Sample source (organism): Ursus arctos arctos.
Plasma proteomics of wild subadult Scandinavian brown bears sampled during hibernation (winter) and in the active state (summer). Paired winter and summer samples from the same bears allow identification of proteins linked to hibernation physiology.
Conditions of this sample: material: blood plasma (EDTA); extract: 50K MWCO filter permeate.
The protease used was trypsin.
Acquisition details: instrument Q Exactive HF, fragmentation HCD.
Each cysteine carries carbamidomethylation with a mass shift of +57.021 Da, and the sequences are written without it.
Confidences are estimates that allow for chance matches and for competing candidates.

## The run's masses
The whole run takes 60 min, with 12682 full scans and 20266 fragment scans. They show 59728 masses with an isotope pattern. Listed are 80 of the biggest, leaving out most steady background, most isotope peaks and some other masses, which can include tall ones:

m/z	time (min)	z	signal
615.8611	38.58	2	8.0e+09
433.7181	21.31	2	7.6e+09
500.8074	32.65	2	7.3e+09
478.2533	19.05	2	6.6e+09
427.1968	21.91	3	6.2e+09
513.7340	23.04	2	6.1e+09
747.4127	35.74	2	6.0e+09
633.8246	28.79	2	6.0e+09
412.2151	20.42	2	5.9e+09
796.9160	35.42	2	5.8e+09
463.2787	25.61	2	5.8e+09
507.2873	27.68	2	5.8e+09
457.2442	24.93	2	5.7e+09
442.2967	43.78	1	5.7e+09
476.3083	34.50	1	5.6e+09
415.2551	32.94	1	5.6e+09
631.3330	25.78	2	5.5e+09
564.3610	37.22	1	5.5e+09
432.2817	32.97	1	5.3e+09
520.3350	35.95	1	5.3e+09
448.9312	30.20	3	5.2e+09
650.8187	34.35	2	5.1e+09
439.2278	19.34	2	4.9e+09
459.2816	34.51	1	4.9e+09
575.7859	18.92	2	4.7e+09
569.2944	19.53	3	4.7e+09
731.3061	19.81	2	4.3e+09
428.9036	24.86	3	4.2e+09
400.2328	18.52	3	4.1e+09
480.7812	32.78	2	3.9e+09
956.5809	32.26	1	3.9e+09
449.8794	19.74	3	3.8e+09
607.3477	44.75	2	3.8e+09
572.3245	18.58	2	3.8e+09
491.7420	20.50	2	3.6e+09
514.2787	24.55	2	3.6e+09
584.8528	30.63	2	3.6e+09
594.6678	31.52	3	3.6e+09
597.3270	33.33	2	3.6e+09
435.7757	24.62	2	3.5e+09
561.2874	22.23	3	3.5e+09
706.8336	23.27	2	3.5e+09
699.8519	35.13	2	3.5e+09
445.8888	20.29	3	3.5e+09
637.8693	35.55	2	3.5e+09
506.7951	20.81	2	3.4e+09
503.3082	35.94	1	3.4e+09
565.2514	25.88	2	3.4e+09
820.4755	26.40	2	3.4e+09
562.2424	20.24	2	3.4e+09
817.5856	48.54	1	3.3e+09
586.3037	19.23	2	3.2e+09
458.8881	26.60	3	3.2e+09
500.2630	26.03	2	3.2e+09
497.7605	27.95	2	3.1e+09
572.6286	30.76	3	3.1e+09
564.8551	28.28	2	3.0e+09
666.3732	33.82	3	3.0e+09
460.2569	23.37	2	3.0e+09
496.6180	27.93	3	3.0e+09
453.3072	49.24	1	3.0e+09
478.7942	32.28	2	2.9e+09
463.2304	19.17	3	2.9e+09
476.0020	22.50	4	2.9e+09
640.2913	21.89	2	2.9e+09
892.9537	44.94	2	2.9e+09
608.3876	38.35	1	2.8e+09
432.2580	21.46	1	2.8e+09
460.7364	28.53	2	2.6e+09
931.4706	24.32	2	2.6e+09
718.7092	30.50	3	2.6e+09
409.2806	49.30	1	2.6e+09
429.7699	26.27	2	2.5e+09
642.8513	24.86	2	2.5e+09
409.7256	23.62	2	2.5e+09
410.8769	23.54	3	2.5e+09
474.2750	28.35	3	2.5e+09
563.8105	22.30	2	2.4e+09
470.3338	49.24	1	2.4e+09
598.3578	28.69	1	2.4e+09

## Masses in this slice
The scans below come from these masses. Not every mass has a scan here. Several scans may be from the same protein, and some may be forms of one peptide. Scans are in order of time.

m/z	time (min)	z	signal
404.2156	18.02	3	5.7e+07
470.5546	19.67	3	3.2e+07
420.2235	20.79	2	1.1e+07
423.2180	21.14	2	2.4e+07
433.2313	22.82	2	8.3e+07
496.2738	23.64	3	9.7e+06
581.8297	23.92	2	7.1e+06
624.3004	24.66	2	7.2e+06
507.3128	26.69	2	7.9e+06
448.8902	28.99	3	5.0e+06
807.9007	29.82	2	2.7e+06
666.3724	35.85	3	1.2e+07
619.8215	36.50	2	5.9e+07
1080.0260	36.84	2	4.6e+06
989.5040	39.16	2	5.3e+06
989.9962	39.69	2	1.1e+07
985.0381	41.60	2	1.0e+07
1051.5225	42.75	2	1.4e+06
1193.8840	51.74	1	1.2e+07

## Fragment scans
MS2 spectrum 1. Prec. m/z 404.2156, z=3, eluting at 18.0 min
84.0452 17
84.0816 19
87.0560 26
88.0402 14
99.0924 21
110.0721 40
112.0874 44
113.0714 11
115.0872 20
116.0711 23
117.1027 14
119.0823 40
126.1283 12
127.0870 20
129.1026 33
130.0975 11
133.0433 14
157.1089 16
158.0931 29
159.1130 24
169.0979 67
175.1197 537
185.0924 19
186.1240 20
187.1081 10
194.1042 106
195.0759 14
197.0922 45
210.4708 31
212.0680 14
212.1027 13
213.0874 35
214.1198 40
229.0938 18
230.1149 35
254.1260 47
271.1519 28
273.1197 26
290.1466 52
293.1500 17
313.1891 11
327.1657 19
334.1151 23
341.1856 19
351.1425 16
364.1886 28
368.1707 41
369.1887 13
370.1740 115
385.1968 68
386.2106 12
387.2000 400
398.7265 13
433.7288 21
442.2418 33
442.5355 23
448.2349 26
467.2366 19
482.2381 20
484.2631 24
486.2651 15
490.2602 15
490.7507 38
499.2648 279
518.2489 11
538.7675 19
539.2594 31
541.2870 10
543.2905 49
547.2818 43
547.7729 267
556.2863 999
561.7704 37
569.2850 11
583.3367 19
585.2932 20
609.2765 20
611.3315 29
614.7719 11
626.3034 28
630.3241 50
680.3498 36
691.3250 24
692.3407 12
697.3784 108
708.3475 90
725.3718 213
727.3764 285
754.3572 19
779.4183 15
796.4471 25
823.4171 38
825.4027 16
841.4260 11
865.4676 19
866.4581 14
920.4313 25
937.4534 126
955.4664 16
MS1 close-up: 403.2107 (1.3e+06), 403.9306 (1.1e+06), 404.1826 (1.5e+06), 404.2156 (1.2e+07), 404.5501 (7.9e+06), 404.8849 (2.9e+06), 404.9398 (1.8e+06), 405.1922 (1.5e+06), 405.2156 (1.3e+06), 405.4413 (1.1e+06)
Match: VNNRPSGVPDR
Match confidence: moderate, 75%
Labelled peaks:
| m/z | ion |
|---|---|
| 87.06 | imm. N |
| 88.04 | imm. D |
| 112.09 | imm. R-NH3 |
| 157.11 | y1-H2O |
| 158.09 | y1-NH3 |
| 175.12 | y1 |
| 185.09 | int PS |
| 186.12 | a2 |
| 194.10 | y3^2 |
| 197.09 | b2-NH3 |
| 213.09 | int PD |
| 214.12 | b2 |
| 229.09 | int NN |
| 271.15 | int NR |
| 273.12 | y2-NH3 |
| 290.15 | y2 |
| 341.19 | int PSGV |
| 364.19 | y7^2 |
| 369.19 | y3-H2O |
| 370.17 | y3-NH3 |
| 385.20 | int NNR |
| 387.20 | y3 |
| 433.73 | y8-NH3^2 |
| 442.24 | y8^2 |
| 467.24 | b4-NH3 |
| 484.26 | b4 |
| 486.27 | y4 |
| 490.26 | y9-H2O^2 |
| 490.75 | y9-NH3^2 |
| 499.26 | y9^2 |
| 543.29 | y5 |
| 547.28 | y10-H2O^2 |
| 547.77 | y10-NH3^2 |
| 556.29 | y10^2 |
| 630.32 | y6 |
| 697.38 | a7 |
| 708.35 | b7-NH3 |
| 725.37 | b7 |
| 727.38 | y7 |
| 865.47 | y8-H2O |
| 866.46 | y8-NH3 |

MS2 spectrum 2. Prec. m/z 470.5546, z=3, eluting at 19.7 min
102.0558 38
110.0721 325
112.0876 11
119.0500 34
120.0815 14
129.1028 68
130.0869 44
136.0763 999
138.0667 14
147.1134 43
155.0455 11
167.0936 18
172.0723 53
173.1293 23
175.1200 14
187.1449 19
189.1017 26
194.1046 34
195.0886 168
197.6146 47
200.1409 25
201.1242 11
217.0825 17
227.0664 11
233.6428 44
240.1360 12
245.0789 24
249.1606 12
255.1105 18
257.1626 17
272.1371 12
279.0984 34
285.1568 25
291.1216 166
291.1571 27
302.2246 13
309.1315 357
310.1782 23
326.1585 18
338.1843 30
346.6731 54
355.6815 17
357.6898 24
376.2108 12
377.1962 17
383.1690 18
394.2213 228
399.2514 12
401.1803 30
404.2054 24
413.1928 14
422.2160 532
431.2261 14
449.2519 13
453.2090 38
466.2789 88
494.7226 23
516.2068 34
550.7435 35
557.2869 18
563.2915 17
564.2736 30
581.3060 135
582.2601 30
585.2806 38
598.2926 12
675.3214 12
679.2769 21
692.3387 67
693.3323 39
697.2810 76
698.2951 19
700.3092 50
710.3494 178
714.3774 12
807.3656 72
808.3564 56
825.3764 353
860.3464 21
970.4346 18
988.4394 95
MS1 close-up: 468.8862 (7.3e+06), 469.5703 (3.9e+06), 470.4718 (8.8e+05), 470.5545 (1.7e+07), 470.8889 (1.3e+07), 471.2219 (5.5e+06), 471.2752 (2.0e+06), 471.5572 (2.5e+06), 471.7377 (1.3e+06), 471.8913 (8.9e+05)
Match: HGNIYDEDRYK
Match confidence: very strong, 99%
Labelled peaks:
| m/z | ion |
|---|---|
| 102.06 | imm. E |
| 110.07 | imm. H |
| 112.09 | imm. R-NH3 |
| 129.10 | y1-H2O |
| 130.09 | y1-NH3 |
| 136.08 | imm. Y |
| 147.11 | y1 |
| 167.09 | a2 |
| 172.07 | int GN |
| 195.09 | b2 |
| 217.08 | int DE-CO |
| 227.07 | int DE-H2O |
| 233.64 | y3^2 |
| 245.08 | int DE |
| 272.14 | int DR |
| 279.10 | int YD |
| 285.16 | int GNI |
| 291.12 | b3-H2O |
| 291.16 | y4^2 |
| 309.13 | b3 |
| 310.18 | y2 |
| 346.67 | y5-H2O^2 |
| 355.68 | y5^2 |
| 383.17 | int EDR-H2O |
| 394.22 | a4 |
| 401.18 | int EDR |
| 404.21 | b4-H2O |
| 413.19 | y6^2 |
| 422.22 | b4 |
| 449.25 | y3-NH3 |
| 466.28 | y3 |
| 494.72 | y7^2 |
| 516.21 | int DEDR |
| 550.74 | b9^2 |
| 557.29 | a5 |
| 563.29 | y4-H2O |
| 581.31 | y4 |
| 585.28 | b5 |
| 692.34 | y5-H2O |
| 700.31 | b6 |
| 710.35 | y5 |
| 807.37 | y6-H2O |
| 808.36 | y6-NH3 |
| 825.38 | y6 |
| 970.43 | y7-H2O |
| 988.44 | y7 |

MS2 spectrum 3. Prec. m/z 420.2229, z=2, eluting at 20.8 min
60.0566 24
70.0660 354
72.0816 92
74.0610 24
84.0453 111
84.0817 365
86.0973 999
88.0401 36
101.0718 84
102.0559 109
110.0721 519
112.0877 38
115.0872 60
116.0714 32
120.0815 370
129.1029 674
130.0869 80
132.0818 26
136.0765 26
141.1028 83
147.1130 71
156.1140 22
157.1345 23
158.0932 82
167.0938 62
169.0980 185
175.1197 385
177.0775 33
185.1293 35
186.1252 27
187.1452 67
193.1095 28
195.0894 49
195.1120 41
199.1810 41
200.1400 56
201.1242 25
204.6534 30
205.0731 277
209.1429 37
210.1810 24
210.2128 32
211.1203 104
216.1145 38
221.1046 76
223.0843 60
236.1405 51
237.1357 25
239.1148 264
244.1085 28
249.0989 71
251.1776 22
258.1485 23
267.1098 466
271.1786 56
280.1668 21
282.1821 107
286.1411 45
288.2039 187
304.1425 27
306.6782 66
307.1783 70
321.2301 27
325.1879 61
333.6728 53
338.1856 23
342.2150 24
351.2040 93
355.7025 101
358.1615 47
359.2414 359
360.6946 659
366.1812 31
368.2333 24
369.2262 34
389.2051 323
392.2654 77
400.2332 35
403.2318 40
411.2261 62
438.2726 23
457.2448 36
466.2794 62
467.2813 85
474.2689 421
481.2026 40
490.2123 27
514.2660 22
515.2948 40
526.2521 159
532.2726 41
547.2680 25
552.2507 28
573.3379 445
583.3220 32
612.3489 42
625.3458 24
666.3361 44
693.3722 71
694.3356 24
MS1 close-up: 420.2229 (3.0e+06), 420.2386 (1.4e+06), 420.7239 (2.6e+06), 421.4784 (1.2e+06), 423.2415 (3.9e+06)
Match: EHVDALR
Match confidence: very strong, 99%
Labelled peaks:
| m/z | ion |
|---|---|
| 72.08 | imm. V |
| 84.05 | imm. E-H2O |
| 86.10 | imm. L/I |
| 88.04 | imm. D |
| 102.06 | a1 |
| 110.07 | imm. H |
| 112.09 | imm. R-NH3 |
| 157.13 | int AL-CO |
| 158.09 | y1-NH3 |
| 175.12 | y1 |
| 185.13 | int AL |
| 237.14 | int HV |
| 239.11 | a2 |
| 249.10 | b2-H2O |
| 267.11 | b2 |
| 271.18 | y2-NH3 |
| 286.14 | int VDA |
| 288.20 | y2 |
| 338.19 | a3 |
| 342.22 | y3-NH3 |
| 355.70 | y6^2 |
| 359.24 | y3 |
| 366.18 | b3 |
| 457.24 | y4-NH3 |
| 474.27 | y4 |
| 481.20 | b4 |
| 573.34 | y5 |
| 693.37 | y6-NH3 |

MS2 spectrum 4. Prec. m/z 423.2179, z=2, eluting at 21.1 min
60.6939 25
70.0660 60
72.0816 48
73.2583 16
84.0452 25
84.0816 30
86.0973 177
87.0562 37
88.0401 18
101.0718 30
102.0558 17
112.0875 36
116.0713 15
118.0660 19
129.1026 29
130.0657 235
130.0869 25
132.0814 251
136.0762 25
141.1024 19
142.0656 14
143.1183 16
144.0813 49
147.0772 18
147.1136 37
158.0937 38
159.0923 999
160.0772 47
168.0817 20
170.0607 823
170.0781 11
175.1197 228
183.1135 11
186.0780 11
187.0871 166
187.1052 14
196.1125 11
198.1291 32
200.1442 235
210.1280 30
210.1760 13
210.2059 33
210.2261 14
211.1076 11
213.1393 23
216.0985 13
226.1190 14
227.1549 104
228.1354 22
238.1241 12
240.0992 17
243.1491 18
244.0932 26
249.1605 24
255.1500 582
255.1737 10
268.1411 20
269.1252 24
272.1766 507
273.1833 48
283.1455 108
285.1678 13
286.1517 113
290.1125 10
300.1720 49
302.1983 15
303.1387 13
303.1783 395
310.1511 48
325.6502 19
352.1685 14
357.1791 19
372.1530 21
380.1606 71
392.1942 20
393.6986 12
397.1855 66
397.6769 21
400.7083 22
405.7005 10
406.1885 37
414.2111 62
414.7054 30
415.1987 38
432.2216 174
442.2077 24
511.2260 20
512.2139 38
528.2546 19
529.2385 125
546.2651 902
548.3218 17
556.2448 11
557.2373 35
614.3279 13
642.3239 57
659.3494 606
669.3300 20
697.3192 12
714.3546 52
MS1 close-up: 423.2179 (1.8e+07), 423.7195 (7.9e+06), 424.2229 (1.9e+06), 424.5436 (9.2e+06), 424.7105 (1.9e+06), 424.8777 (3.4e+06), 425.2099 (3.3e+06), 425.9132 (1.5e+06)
Match: WIADGQR
Match confidence: weak, 45%
Labelled peaks:
| m/z | ion |
|---|---|
| 84.05 | imm. Q-NH3 |
| 86.10 | imm. L/I |
| 88.04 | imm. D |
| 101.07 | imm. Q |
| 112.09 | imm. R-NH3 |
| 158.09 | y1-NH3 |
| 159.09 | imm. W |
| 175.12 | y1 |
| 244.09 | int ADG |
| 272.18 | a2 |
| 285.17 | y2-H2O |
| 286.15 | y2-NH3 |
| 300.17 | b2 |
| 303.18 | y2 |
| 357.18 | int IADG |
| 372.15 | int ADGQ |
| 414.21 | p-H2O^2 |
| 414.71 | p-NH3^2 |
| 528.25 | y5-H2O |
| 529.24 | y5-NH3 |
| 546.27 | y5 |
| 642.32 | y6-NH3 |
| 659.35 | y6 |

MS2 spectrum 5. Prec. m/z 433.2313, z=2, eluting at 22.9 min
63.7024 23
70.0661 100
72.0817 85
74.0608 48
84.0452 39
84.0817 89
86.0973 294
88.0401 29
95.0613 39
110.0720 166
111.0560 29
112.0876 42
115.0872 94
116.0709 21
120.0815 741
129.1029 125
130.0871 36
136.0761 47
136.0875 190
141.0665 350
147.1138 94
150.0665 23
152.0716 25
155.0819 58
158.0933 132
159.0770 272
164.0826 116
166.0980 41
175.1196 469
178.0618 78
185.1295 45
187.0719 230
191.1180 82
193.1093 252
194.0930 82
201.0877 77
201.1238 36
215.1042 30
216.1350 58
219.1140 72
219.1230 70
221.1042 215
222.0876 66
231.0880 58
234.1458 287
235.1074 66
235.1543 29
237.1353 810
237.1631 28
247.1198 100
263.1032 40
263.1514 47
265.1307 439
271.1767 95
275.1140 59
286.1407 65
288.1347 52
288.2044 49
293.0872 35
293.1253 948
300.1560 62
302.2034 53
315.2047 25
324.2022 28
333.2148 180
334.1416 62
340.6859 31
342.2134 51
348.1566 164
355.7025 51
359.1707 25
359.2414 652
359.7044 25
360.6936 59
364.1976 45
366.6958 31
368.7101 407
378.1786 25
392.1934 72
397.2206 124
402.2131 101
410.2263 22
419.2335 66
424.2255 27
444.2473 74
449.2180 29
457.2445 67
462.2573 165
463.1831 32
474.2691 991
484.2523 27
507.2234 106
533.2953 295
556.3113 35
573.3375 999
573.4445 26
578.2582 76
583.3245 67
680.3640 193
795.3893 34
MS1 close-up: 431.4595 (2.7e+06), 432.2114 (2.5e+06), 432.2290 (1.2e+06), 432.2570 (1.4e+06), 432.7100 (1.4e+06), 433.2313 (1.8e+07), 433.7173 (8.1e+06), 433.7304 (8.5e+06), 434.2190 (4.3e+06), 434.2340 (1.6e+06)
Compared with scan 3, the neutral mass is about 26.02 Da heavier. The peaks in common include scan 3's y1, y2, y3, y4, y5 and y6^2. Shifted by that mass: that scan's b2 to 293.13, b3 to 392.19, b4 to 507.22.
Match: [Delta:H(2)C(2)]-EHVDALR
Match confidence: moderate, 80%
Labelled peaks:
| m/z | ion |
|---|---|
| 72.08 | imm. V |
| 84.05 | imm. E-H2O |
| 86.10 | imm. L/I |
| 88.04 | imm. D |
| 110.07 | imm. H |
| 112.09 | imm. R-NH3 |
| 158.09 | y1-NH3 |
| 159.08 | int DA-CO |
| 175.12 | y1 |
| 185.13 | int AL |
| 187.07 | int DA |
| 215.10 | int VD |
| 237.14 | int HV |
| 265.13 | a2 |
| 271.18 | y2-NH3 |
| 275.11 | b2-H2O |
| 286.14 | int VDA |
| 288.20 | y2 |
| 293.13 | b2 |
| 300.16 | int DAL |
| 342.21 | y3-NH3 |
| 355.70 | y6^2 |
| 359.24 | y3 |
| 364.20 | a3 |
| 392.19 | b3 |
| 424.23 | p-H2O^2 |
| 457.24 | y4-NH3 |
| 474.27 | y4 |
| 507.22 | b4 |
| 556.31 | y5-NH3 |
| 573.34 | y5 |
| 578.26 | b5 |

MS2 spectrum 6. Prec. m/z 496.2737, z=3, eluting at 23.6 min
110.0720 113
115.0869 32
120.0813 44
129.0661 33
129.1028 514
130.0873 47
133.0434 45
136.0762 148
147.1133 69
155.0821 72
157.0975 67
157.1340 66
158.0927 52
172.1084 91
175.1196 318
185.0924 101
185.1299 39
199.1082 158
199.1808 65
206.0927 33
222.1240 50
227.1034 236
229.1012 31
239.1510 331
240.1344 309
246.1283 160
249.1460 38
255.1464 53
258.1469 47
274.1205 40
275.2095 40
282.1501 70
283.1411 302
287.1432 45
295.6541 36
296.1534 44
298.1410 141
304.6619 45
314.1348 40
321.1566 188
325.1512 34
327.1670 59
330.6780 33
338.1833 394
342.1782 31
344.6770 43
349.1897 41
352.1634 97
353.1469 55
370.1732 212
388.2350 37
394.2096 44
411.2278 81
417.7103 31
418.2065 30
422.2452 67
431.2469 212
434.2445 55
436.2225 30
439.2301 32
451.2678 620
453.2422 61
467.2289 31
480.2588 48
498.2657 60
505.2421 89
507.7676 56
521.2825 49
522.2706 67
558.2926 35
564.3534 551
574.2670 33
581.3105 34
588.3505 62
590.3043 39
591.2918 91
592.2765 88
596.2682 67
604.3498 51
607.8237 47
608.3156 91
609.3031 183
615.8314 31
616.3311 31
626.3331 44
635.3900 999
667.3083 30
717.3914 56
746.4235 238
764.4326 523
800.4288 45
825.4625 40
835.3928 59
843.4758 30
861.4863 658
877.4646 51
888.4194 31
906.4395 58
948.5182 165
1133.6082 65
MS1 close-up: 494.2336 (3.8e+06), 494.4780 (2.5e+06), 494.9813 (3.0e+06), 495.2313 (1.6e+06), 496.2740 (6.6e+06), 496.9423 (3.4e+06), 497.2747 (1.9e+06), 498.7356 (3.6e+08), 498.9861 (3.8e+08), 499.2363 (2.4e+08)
Match: unassigned

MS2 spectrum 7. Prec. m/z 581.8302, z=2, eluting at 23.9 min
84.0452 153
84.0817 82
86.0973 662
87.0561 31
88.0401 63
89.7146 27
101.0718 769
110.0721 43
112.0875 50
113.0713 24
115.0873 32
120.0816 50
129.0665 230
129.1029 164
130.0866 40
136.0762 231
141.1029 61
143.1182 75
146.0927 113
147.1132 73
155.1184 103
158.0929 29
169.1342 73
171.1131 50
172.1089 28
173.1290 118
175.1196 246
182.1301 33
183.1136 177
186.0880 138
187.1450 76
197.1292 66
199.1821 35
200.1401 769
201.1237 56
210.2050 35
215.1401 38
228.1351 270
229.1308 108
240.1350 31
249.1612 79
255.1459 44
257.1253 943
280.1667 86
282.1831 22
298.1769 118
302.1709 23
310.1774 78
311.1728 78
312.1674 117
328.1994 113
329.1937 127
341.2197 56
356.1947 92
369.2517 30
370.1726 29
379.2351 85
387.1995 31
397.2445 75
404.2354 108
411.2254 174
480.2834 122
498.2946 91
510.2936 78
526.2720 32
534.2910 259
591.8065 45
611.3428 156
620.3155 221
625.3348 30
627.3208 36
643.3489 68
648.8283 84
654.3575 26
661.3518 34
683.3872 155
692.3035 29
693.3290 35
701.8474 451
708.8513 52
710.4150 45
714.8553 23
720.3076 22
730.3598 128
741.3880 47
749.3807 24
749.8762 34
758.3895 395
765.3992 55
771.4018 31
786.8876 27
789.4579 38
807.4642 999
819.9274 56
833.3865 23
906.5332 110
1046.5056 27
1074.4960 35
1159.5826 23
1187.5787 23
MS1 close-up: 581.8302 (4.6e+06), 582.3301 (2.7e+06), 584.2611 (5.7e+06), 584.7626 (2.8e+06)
Match: AGQVPVTVTYK
Match confidence: moderate, 75%
Labelled peaks:
| m/z | ion |
|---|---|
| 84.05 | imm. Q-NH3 |
| 84.08 | imm. K-NH3 |
| 101.07 | a2 |
| 129.07 | b2 |
| 129.10 | y1-H2O |
| 130.09 | y1-NH3 |
| 136.08 | imm. Y |
| 147.11 | y1 |
| 229.13 | a3 |
| 257.13 | b3 |
| 280.17 | int PVT-H2O |
| 298.18 | int PVT |
| 302.17 | int TVT |
| 310.18 | y2 |
| 328.20 | a4 |
| 356.19 | b4 |
| 397.24 | int VPVT |
| 404.24 | y7^2 |
| 411.23 | y3 |
| 498.29 | int PVTVT |
| 510.29 | y4 |
| 611.34 | y5 |
| 710.42 | y6 |
| 789.46 | y7-H2O |
| 807.46 | y7 |
| 906.53 | y8 |

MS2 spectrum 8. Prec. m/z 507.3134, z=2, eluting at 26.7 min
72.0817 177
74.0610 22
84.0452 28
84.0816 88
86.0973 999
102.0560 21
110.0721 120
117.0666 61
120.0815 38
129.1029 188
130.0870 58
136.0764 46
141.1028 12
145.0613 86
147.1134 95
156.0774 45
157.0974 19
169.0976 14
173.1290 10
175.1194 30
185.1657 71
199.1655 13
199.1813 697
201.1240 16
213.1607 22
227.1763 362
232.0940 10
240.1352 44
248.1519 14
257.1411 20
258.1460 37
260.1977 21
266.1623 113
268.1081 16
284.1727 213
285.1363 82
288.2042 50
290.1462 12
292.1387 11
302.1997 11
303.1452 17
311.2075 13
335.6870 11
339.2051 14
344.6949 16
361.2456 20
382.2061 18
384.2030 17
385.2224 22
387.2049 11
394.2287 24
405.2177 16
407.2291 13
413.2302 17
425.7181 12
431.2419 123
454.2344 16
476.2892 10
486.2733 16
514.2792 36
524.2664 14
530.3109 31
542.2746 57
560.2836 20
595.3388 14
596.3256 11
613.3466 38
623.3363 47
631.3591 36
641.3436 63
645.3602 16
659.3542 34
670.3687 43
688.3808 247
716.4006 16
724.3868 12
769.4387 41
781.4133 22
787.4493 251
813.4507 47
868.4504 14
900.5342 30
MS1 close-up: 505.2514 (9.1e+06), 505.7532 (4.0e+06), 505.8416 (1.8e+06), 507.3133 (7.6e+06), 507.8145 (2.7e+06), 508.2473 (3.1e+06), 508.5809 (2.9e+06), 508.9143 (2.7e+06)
Match: LLVGTVFHK
Match confidence: very strong, 99%
Labelled peaks:
| m/z | ion |
|---|---|
| 72.08 | imm. V |
| 74.06 | imm. T |
| 84.08 | imm. K-NH3 |
| 86.10 | imm. L/I |
| 110.07 | imm. H |
| 120.08 | imm. F |
| 129.10 | y1-H2O |
| 130.09 | y1-NH3 |
| 147.11 | y1 |
| 157.10 | int VG |
| 173.13 | int TV-CO |
| 185.17 | int LV-CO |
| 199.18 | a2 |
| 201.12 | int TV |
| 213.16 | int LV |
| 227.18 | b2 |
| 240.14 | int VGT-H2O |
| 257.14 | int FH-CO |
| 258.15 | int VGT |
| 266.16 | y2-H2O |
| 284.17 | y2 |
| 285.14 | int FH |
| 335.69 | y6-H2O^2 |
| 344.69 | y6^2 |
| 384.20 | int VFH |
| 385.22 | y7-H2O^2 |
| 394.23 | y7^2 |
| 405.22 | int GTVF |
| 413.23 | y3-H2O |
| 431.24 | y3 |
| 530.31 | y4 |
| 613.35 | y5-H2O |
| 631.36 | y5 |
| 670.37 | y6-H2O |
| 688.38 | y6 |
| 769.44 | y7-H2O |
| 787.45 | y7 |
| 900.53 | y8 |

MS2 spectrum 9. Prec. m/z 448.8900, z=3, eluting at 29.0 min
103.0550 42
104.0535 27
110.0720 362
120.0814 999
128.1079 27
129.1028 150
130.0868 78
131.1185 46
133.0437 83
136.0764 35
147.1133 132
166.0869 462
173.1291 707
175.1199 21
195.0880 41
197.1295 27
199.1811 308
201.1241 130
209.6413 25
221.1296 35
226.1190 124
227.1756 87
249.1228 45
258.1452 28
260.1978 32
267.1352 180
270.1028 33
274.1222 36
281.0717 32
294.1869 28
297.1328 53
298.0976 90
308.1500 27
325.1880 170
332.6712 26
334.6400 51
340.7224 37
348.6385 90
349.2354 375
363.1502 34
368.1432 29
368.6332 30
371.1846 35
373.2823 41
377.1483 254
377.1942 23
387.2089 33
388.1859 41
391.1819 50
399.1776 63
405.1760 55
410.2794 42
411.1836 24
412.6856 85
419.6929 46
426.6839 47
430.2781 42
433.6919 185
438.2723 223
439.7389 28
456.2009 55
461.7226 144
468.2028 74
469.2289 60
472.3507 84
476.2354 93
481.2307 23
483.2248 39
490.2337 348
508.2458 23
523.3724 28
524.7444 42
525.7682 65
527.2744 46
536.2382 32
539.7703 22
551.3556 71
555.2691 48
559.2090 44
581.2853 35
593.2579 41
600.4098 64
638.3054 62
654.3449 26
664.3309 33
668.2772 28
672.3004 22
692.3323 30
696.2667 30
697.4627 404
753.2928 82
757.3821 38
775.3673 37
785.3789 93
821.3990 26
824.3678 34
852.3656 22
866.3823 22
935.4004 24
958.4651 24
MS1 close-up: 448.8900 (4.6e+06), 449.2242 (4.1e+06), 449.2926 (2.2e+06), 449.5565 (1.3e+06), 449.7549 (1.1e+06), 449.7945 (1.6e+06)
Match: LLCHGGFHGVTF
Match confidence: very strong, 99%
Labelled peaks:
| m/z | ion |
|---|---|
| 110.07 | imm. H |
| 120.08 | imm. F |
| 133.04 | imm. C(cam) |
| 166.09 | y1 |
| 199.18 | a2 |
| 227.18 | b2 |
| 249.12 | y2-H2O |
| 258.15 | int GVT |
| 267.14 | y2 |
| 387.21 | b3 |
| 399.18 | int HGGF |
| 411.18 | int LCH |
| 461.72 | b8^2 |
| 468.20 | int LCHG |
| 481.23 | b9-H2O^2 |
| 490.23 | b9^2 |
| 539.77 | b10^2 |
| 581.29 | b5 |
| 638.31 | b6 |
| 757.38 | a7 |
| 785.38 | b7 |
| 821.40 | y8 |
| 958.47 | y9 |

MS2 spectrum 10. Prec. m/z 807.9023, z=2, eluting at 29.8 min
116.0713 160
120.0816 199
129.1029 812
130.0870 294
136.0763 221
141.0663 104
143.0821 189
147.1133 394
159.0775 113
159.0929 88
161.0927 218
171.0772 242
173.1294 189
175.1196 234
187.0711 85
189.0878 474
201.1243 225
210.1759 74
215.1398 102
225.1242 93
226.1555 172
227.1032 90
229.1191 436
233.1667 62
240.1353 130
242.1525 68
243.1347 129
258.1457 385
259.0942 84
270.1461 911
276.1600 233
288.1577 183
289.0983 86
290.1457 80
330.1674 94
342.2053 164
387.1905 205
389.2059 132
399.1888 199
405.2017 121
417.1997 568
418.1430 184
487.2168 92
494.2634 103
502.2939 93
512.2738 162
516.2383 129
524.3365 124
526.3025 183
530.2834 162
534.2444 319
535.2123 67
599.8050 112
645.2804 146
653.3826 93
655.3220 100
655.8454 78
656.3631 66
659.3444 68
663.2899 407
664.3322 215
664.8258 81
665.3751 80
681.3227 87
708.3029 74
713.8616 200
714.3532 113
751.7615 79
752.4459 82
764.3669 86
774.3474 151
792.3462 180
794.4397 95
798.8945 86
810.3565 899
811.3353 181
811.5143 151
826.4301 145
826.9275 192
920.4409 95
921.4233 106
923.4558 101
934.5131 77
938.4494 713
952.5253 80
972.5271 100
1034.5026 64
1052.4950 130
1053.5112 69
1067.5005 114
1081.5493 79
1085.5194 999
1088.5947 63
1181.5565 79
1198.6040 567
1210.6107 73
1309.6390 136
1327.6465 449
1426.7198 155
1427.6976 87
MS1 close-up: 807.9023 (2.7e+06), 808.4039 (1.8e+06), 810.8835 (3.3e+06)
Match: STVELFKFEEEEK
Match confidence: very strong, 99%
Labelled peaks:
| m/z | ion |
|---|---|
| 120.08 | imm. F |
| 129.10 | y1-H2O |
| 130.09 | y1-NH3 |
| 147.11 | y1 |
| 161.09 | a2 |
| 171.08 | b2-H2O |
| 173.13 | int TV-CO |
| 189.09 | b2 |
| 201.12 | int TV |
| 215.14 | int EL-CO |
| 225.12 | int EL-H2O |
| 229.12 | int VE |
| 243.13 | int EL |
| 258.15 | y2-H2O |
| 259.09 | int EE |
| 270.15 | b3-H2O |
| 276.16 | y2 |
| 288.16 | b3 |
| 330.17 | int TVE |
| 342.21 | int VEL |
| 387.19 | y3-H2O |
| 389.21 | a4 |
| 399.19 | b4-H2O |
| 405.20 | y3 |
| 417.20 | b4 |
| 512.27 | b5-H2O |
| 516.24 | y4-H2O |
| 530.28 | b5 |
| 534.24 | y4 |
| 599.81 | y9^2 |
| 645.28 | y5-H2O |
| 655.32 | y10-H2O^2 |
| 659.34 | b6-H2O |
| 663.29 | y5 |
| 664.33 | y10^2 |
| 713.86 | y11^2 |
| 792.35 | y6-H2O |
| 798.89 | p-H2O^2 |
| 810.36 | y6 |
| 920.44 | y7-H2O |
| 921.42 | y7-NH3 |
| 934.51 | b8-H2O |
| 938.45 | y7 |
| 952.53 | b8 |
| 1067.50 | y8-H2O |
| 1081.55 | b9 |
| 1085.52 | y8 |
| 1198.60 | y9 |
| 1210.61 | b10 |
| 1309.64 | y10-H2O |
| 1327.65 | y10 |
| 1426.72 | y11 |

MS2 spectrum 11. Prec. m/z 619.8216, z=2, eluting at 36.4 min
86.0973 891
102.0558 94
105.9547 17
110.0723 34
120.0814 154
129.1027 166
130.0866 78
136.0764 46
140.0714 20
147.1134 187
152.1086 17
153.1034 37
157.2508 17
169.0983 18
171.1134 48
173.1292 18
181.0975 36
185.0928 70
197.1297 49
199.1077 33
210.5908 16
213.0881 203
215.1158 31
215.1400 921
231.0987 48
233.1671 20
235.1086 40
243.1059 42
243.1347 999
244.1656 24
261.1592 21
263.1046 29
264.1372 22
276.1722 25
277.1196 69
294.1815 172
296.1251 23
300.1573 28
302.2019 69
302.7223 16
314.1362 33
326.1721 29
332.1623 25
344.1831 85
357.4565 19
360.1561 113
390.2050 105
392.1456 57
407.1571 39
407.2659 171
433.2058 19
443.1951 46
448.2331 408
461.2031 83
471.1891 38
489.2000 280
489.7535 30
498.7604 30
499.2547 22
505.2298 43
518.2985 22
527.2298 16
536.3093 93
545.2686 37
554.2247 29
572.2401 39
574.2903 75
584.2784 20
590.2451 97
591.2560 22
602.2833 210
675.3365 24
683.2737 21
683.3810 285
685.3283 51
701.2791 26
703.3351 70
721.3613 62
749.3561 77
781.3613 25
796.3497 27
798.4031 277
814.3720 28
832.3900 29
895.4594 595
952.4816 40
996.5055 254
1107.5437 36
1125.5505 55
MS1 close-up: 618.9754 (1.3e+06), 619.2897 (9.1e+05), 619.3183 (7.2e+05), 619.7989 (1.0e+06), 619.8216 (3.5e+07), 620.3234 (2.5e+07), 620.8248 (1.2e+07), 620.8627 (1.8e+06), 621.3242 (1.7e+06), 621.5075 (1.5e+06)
Match: LETPDFELFK
Match confidence: very strong, 99%
Labelled peaks:
| m/z | ion |
|---|---|
| 86.10 | imm. L/I |
| 102.06 | imm. E |
| 120.08 | imm. F |
| 129.10 | y1-H2O |
| 130.09 | y1-NH3 |
| 147.11 | y1 |
| 171.11 | int TP-CO |
| 181.10 | int TP-H2O |
| 185.09 | int PD-CO |
| 199.11 | int TP |
| 213.09 | int PD |
| 215.14 | a2 |
| 231.10 | int ET |
| 233.17 | int LF-CO |
| 235.11 | int DF-CO |
| 243.13 | b2 |
| 261.16 | int LF |
| 263.10 | int DF |
| 276.17 | y2-H2O |
| 277.12 | int FE |
| 294.18 | y2 |
| 296.13 | int TPD-H2O |
| 314.14 | int TPD |
| 326.17 | b3-H2O |
| 344.18 | b3 |
| 360.16 | int PDF |
| 390.21 | int FEL |
| 392.15 | int DFE |
| 407.27 | y3 |
| 448.23 | y7^2 |
| 461.20 | int TPDF |
| 489.20 | int PDFE |
| 489.75 | y8-H2O^2 |
| 498.76 | y8^2 |
| 505.23 | int DFEL |
| 518.30 | y4-H2O |
| 536.31 | y4 |
| 602.28 | int PDFEL |
| 675.34 | a6 |
| 683.38 | y5 |
| 685.33 | b6-H2O |
| 703.34 | b6 |
| 749.36 | int PDFELF |
| 798.40 | y6 |
| 814.37 | b7-H2O |
| 895.46 | y7 |
| 996.51 | y8 |
| 1107.54 | y9-H2O |
| 1125.55 | y9 |

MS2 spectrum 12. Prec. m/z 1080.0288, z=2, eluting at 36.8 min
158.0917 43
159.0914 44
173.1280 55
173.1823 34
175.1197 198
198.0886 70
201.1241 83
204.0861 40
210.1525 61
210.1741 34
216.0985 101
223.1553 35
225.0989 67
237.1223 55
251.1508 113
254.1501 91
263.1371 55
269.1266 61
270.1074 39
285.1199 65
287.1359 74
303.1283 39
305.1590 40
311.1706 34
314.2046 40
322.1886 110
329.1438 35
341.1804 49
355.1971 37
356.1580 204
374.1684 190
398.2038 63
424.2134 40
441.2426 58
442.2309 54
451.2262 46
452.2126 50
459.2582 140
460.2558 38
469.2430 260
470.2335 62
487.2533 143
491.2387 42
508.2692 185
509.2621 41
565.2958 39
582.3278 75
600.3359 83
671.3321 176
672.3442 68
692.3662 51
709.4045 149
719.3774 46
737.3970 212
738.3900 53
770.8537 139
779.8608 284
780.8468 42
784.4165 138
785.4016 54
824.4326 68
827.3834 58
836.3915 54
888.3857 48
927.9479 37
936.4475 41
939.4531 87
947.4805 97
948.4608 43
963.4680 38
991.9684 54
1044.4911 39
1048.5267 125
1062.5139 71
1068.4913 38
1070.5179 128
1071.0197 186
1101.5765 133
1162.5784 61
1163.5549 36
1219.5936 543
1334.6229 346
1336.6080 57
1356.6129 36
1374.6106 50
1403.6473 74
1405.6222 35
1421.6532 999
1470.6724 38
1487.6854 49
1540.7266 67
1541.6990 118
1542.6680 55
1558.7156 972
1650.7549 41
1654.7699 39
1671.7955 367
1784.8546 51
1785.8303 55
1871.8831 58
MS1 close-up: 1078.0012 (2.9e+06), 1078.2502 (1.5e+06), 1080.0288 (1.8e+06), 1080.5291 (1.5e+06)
Match: ASQSLLHSN[Deamidated]GNTYLYWFR as its M+1 isotope
Match confidence: strong, 90%
Labelled peaks:
| m/z | ion |
|---|---|
| 158.09 | y1-NH3 |
| 159.09 | imm. W |
| 173.13 | int SL-CO |
| 175.12 | y1 |
| 198.09 | int SQ-H2O |
| 201.12 | int SL |
| 216.10 | int SQ |
| 223.16 | int LH-CO |
| 225.10 | int HS |
| 251.15 | int LH |
| 269.13 | b3-H2O |
| 270.11 | b3-NH3 |
| 285.12 | int SQS-H2O |
| 287.14 | b3 |
| 303.13 | int SQS |
| 305.16 | y2-NH3 |
| 322.19 | y2 |
| 356.16 | b4-H2O |
| 374.17 | b4 |
| 459.26 | a5 |
| 469.24 | b5-H2O |
| 470.23 | b9^2 |
| 487.25 | b5 |
| 491.24 | y3-NH3 |
| 508.27 | y3 |
| 582.33 | b6-H2O |
| 600.34 | b6 |
| 671.33 | y4 |
| 709.40 | a7 |
| 719.38 | b7-H2O |
| 737.40 | b7 |
| 770.85 | y12-H2O^2 |
| 779.86 | y12^2 |
| 784.42 | y5 |
| 824.43 | b8 |
| 927.95 | y15-NH3^2 |
| 939.45 | b9 |
| 947.48 | y6 |
| 991.97 | y16-NH3^2 |
| 1048.53 | y7 |
| 1070.52 | p-H2O^2 |
| 1071.02 | p-NH3^2 |
| 1162.58 | y8 |
| 1219.59 | y9 |
| 1334.62 | y10 |
| 1356.61 | b13-H2O |
| 1403.65 | y11-H2O |
| 1421.65 | y11 |
| 1541.70 | y12-NH3 |
| 1558.72 | y12 |
| 1654.77 | y13-NH3 |
| 1671.80 | y13 |

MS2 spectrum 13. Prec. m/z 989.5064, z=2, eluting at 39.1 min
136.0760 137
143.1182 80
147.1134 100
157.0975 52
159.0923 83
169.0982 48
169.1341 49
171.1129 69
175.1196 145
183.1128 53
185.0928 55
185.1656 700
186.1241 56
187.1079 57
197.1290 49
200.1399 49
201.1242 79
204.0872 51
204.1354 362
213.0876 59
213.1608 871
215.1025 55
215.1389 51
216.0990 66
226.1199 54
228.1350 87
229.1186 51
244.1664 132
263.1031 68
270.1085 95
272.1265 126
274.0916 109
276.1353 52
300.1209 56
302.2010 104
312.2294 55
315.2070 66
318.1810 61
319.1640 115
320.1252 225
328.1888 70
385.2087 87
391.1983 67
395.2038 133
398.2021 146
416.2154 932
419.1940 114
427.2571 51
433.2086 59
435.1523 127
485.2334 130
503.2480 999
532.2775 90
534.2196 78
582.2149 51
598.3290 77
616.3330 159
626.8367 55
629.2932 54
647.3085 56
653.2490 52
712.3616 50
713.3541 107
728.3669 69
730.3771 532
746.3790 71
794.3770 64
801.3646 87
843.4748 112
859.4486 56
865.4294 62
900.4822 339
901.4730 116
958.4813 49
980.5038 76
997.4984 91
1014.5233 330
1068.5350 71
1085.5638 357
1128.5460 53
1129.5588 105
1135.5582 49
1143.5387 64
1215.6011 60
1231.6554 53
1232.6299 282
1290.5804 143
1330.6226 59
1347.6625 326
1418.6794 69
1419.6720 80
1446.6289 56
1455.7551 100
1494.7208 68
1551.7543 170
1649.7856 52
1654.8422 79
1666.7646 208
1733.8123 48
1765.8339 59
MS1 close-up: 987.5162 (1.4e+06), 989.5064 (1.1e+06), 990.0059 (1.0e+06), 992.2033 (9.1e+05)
Match: VLVDGFDFANGINISPDGK
Match confidence: very strong, 99%
Labelled peaks:
| m/z | ion |
|---|---|
| 143.12 | int GI-CO |
| 147.11 | y1 |
| 157.10 | int SP-CO |
| 171.11 | int GI |
| 183.11 | int IS-H2O |
| 185.09 | int SP |
| 185.17 | a2 |
| 186.12 | y2-H2O |
| 187.11 | y2-NH3 |
| 200.14 | int IN-CO |
| 201.12 | int IS |
| 204.14 | y2 |
| 213.09 | int PD |
| 213.16 | b2 |
| 215.10 | int VD |
| 228.14 | int IN |
| 263.10 | int FD |
| 270.11 | int PDG |
| 272.13 | int VDG |
| 300.12 | int SPD |
| 312.23 | b3 |
| 319.16 | y3 |
| 320.13 | int DGF |
| 328.19 | int LVD |
| 385.21 | int LVDG |
| 398.20 | y4-H2O |
| 416.22 | y4 |
| 419.19 | int VDGF |
| 427.26 | b4 |
| 435.15 | int DGFD |
| 485.23 | y5-H2O |
| 503.25 | y5 |
| 616.33 | y6 |
| 712.36 | y7-H2O |
| 713.35 | y7-NH3 |
| 728.37 | b7-H2O |
| 730.38 | y7 |
| 746.38 | b7 |
| 900.48 | y9 |
| 980.50 | p-H2O^2 |
| 997.50 | y10-NH3 |
| 1014.52 | y10 |
| 1068.54 | y11-NH3 |
| 1085.56 | y11 |
| 1215.60 | y12-NH3 |
| 1232.63 | y12 |
| 1330.62 | y13-NH3 |
| 1347.66 | y13 |
| 1494.72 | y14 |
| 1551.75 | y15 |
| 1666.76 | y16 |
| 1765.83 | y17 |

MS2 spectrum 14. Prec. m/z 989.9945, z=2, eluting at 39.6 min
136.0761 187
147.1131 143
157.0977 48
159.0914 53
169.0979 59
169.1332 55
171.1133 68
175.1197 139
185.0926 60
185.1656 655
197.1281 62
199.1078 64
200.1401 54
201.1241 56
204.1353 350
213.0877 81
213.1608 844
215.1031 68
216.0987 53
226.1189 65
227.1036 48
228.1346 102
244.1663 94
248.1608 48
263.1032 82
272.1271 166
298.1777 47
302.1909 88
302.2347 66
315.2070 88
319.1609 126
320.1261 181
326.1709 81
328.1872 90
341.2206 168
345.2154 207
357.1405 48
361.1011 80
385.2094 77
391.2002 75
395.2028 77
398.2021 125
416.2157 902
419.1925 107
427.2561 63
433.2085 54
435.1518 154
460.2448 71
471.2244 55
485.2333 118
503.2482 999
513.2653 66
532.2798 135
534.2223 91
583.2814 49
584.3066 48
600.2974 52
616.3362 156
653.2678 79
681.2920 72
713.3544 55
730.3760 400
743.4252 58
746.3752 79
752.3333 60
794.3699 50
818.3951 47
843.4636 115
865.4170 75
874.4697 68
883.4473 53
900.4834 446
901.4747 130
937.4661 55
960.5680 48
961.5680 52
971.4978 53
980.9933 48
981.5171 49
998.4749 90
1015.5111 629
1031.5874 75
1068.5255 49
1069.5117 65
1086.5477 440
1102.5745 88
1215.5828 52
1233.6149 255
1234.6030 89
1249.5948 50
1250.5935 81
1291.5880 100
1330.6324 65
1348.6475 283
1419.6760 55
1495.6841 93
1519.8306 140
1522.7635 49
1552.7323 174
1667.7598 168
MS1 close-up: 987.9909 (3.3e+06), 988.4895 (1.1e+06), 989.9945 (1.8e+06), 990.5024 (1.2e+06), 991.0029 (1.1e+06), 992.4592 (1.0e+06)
Against scan 13, this peptide measures about 0.98 Da heavier. The peaks in common include scan 13's y1, y2, y3, y4, y5, y6, y7 and y9. Shifted by that mass: that scan's y10 to 1015.51, y11 to 1086.55, y12 to 1233.61, y13 to 1348.65, y15 to 1552.73.
Match: VLVDGFDFAN[Deamidated]GINISPDGK
Match confidence: strong, 95%
Labelled peaks:
| m/z | ion |
|---|---|
| 147.11 | y1 |
| 157.10 | int SP-CO |
| 171.11 | int GI |
| 185.09 | int SP |
| 185.17 | a2 |
| 200.14 | int IN-CO |
| 201.12 | int IS |
| 204.14 | y2 |
| 213.09 | int PD |
| 213.16 | b2 |
| 215.10 | int VD |
| 228.13 | int IN |
| 263.10 | int FD |
| 272.13 | int VDG |
| 298.18 | int ISP |
| 319.16 | y3 |
| 320.13 | int DGF |
| 328.19 | int LVD |
| 341.22 | int INI |
| 357.14 | int SPDG |
| 385.21 | int LVDG |
| 398.20 | y4-H2O |
| 416.22 | y4 |
| 419.19 | int VDGF |
| 427.26 | b4 |
| 435.15 | int DGFD |
| 485.23 | y5-H2O |
| 503.25 | y5 |
| 616.34 | y6 |
| 713.35 | y7-NH3 |
| 730.38 | y7 |
| 746.38 | b7 |
| 843.46 | y8 |
| 883.45 | y9-NH3 |
| 900.48 | y9 |
| 980.99 | p-H2O^2 |
| 998.47 | y10-NH3 |
| 1015.51 | y10 |
| 1069.51 | y11-NH3 |
| 1086.55 | y11 |
| 1233.61 | y12 |
| 1330.63 | y13-H2O |
| 1348.65 | y13 |
| 1552.73 | y15 |
| 1667.76 | y16 |

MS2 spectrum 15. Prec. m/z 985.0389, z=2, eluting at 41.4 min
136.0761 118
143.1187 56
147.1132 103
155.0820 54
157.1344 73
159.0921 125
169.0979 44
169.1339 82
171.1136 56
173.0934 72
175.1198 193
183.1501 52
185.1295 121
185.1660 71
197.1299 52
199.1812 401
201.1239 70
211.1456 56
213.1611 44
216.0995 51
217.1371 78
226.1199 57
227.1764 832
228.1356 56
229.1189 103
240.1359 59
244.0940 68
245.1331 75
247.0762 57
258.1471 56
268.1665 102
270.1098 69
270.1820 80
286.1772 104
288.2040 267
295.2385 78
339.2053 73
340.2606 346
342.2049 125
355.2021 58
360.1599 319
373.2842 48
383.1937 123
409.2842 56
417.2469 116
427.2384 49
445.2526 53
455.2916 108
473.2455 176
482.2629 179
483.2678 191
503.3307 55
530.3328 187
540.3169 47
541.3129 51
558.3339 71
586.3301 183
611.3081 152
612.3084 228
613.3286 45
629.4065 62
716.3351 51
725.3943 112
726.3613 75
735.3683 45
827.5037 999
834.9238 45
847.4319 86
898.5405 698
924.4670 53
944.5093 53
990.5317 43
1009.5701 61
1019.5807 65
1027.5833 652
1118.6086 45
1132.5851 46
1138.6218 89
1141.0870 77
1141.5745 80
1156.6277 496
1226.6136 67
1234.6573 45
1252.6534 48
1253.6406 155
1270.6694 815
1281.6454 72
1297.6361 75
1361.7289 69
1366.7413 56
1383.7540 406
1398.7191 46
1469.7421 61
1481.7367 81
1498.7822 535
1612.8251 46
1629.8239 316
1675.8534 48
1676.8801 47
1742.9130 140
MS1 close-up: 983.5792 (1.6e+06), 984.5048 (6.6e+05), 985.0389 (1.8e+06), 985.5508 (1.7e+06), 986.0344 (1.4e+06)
Match: ILLMDLNEEAPTVLELR
Match confidence: very strong, 99%
Labelled peaks:
| m/z | ion |
|---|---|
| 169.10 | int AP |
| 175.12 | y1 |
| 185.17 | int VL-CO |
| 199.18 | a2 |
| 201.12 | int TV |
| 213.16 | int VL |
| 216.10 | int NE-CO |
| 217.14 | int LM-CO |
| 227.18 | b2 |
| 228.14 | int LN |
| 229.12 | int DL |
| 244.09 | int NE |
| 245.13 | int LM |
| 247.08 | int MD |
| 288.20 | y2 |
| 340.26 | b3 |
| 342.20 | int VLE |
| 360.16 | int LMD |
| 417.25 | y3 |
| 455.29 | int VLEL |
| 473.25 | int LLMD |
| 530.33 | y4 |
| 558.33 | a5 |
| 586.33 | b5 |
| 629.41 | y5 |
| 827.50 | y7 |
| 898.54 | y8 |
| 1009.57 | y9-H2O |
| 1027.58 | y9 |
| 1138.62 | y10-H2O |
| 1156.63 | y10 |
| 1252.65 | y11-H2O |
| 1253.64 | y11-NH3 |
| 1270.67 | y11 |
| 1383.75 | y12 |
| 1498.78 | y13 |
| 1629.82 | y14 |
| 1742.91 | y15 |

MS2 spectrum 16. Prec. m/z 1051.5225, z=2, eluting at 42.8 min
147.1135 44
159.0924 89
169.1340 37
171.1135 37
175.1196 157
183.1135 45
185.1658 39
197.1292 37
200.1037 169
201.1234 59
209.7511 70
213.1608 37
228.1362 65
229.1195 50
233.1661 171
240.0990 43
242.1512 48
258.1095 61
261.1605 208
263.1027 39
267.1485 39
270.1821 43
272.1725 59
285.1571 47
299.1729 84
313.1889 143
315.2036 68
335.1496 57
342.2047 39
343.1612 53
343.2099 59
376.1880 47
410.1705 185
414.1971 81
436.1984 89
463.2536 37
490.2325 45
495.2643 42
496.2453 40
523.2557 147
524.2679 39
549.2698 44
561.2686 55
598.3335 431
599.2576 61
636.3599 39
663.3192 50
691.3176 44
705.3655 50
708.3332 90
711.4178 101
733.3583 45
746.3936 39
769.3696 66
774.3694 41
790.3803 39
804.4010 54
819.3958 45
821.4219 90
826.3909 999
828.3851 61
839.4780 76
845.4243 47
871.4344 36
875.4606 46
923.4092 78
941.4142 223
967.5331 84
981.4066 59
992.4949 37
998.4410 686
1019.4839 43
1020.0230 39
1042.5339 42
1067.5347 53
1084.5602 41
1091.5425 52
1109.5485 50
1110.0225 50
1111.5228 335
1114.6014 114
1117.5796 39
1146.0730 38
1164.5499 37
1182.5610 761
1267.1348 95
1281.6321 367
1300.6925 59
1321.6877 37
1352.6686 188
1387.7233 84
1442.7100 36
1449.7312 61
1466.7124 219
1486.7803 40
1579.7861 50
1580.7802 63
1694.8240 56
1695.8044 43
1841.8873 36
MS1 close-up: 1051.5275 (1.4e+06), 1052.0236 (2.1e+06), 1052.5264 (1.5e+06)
Match: IFFDLNAVALGN[Deamidated]GGLYTCR
Match confidence: very strong, 99%
Labelled peaks:
| m/z | ion |
|---|---|
| 171.11 | int AV |
| 175.12 | y1 |
| 201.12 | int DL-CO |
| 228.14 | int LN |
| 229.12 | int DL |
| 233.17 | a2 |
| 242.15 | int AVA |
| 261.16 | b2 |
| 263.10 | int FD |
| 285.16 | int NAV |
| 299.17 | int LNA |
| 335.15 | y2 |
| 343.16 | int DLN |
| 376.19 | int FDL |
| 410.17 | int FFD |
| 414.20 | int DLNA |
| 436.20 | y3 |
| 490.23 | int FDLN |
| 495.26 | a4 |
| 523.26 | b4 |
| 599.26 | y4 |
| 733.36 | b6-NH3 |
| 769.37 | y6 |
| 804.40 | b7-NH3 |
| 821.42 | b7 |
| 826.39 | y7 |
| 923.41 | y8-H2O |
| 941.41 | y8 |
| 981.41 | y9-NH3 |
| 998.44 | y9 |
| 1111.52 | y10 |
| 1164.55 | y11-H2O |
| 1182.56 | y11 |
| 1281.63 | y12 |
| 1352.67 | y13 |
| 1466.71 | y14 |
| 1579.79 | y15 |
| 1580.78 | y15 13C |
| 1694.82 | y16 |
| 1841.89 | y17 |

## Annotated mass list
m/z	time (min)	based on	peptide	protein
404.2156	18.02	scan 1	VNNRPSGVPDR (uncertain)	-
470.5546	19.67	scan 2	HGNIYDEDRYK	Sushi domain-containing protein (A0A452QF79)
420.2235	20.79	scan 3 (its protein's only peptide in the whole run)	EHVDALR	ZC4H2 (rests on one peptide)
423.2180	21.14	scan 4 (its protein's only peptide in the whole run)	WIADGQR (only a guess)	TRMT11, if the peptide is right (rests on one peptide)
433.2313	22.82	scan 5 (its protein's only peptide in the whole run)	[Delta:H(2)C(2)]-EHVDALR (uncertain)	ZC4H2, if the peptide is right (rests on one peptide)
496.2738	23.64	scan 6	unknown	-
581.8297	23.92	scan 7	AGQVPVTVTYK (uncertain)	-
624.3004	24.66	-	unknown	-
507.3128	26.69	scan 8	LLVGTVFHK	PON1
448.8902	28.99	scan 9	LLCHGGFHGVTF	A1BG
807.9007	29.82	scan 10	STVELFKFEEEEK	PON1
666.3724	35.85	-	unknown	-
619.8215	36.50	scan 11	LETPDFELFK	A1BG
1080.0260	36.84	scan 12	ASQSLLHSN[Deamidated]GNTYLYWFR as its M+1 isotope	Ig-like domain-containing protein (A0A452TSB7)
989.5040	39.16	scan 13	VLVDGFDFANGINISPDGK	PON1
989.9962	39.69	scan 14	VLVDGFDFAN[Deamidated]GINISPDGK	PON1
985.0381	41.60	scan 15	ILLMDLNEEAPTVLELR	PON1
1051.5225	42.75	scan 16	IFFDLNAVALGN[Deamidated]GGLYTCR	A1BG
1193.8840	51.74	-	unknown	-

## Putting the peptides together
- Scans 8, 10, 13, 14 and 15: 4 peptides of Paraoxonase (PON1, A0A452QQ23, Ursus americanus). These scans cover residues 85-101, 139-151, 215-233 and 341-349 of its 355 residues.
- Scans 9, 11 and 16: 3 peptides of Alpha-1-B glycoprotein (A1BG, A0A452RZP9, Ursus americanus). These scans cover residues 113-122, 200-211 and 325-343 of its 565 residues.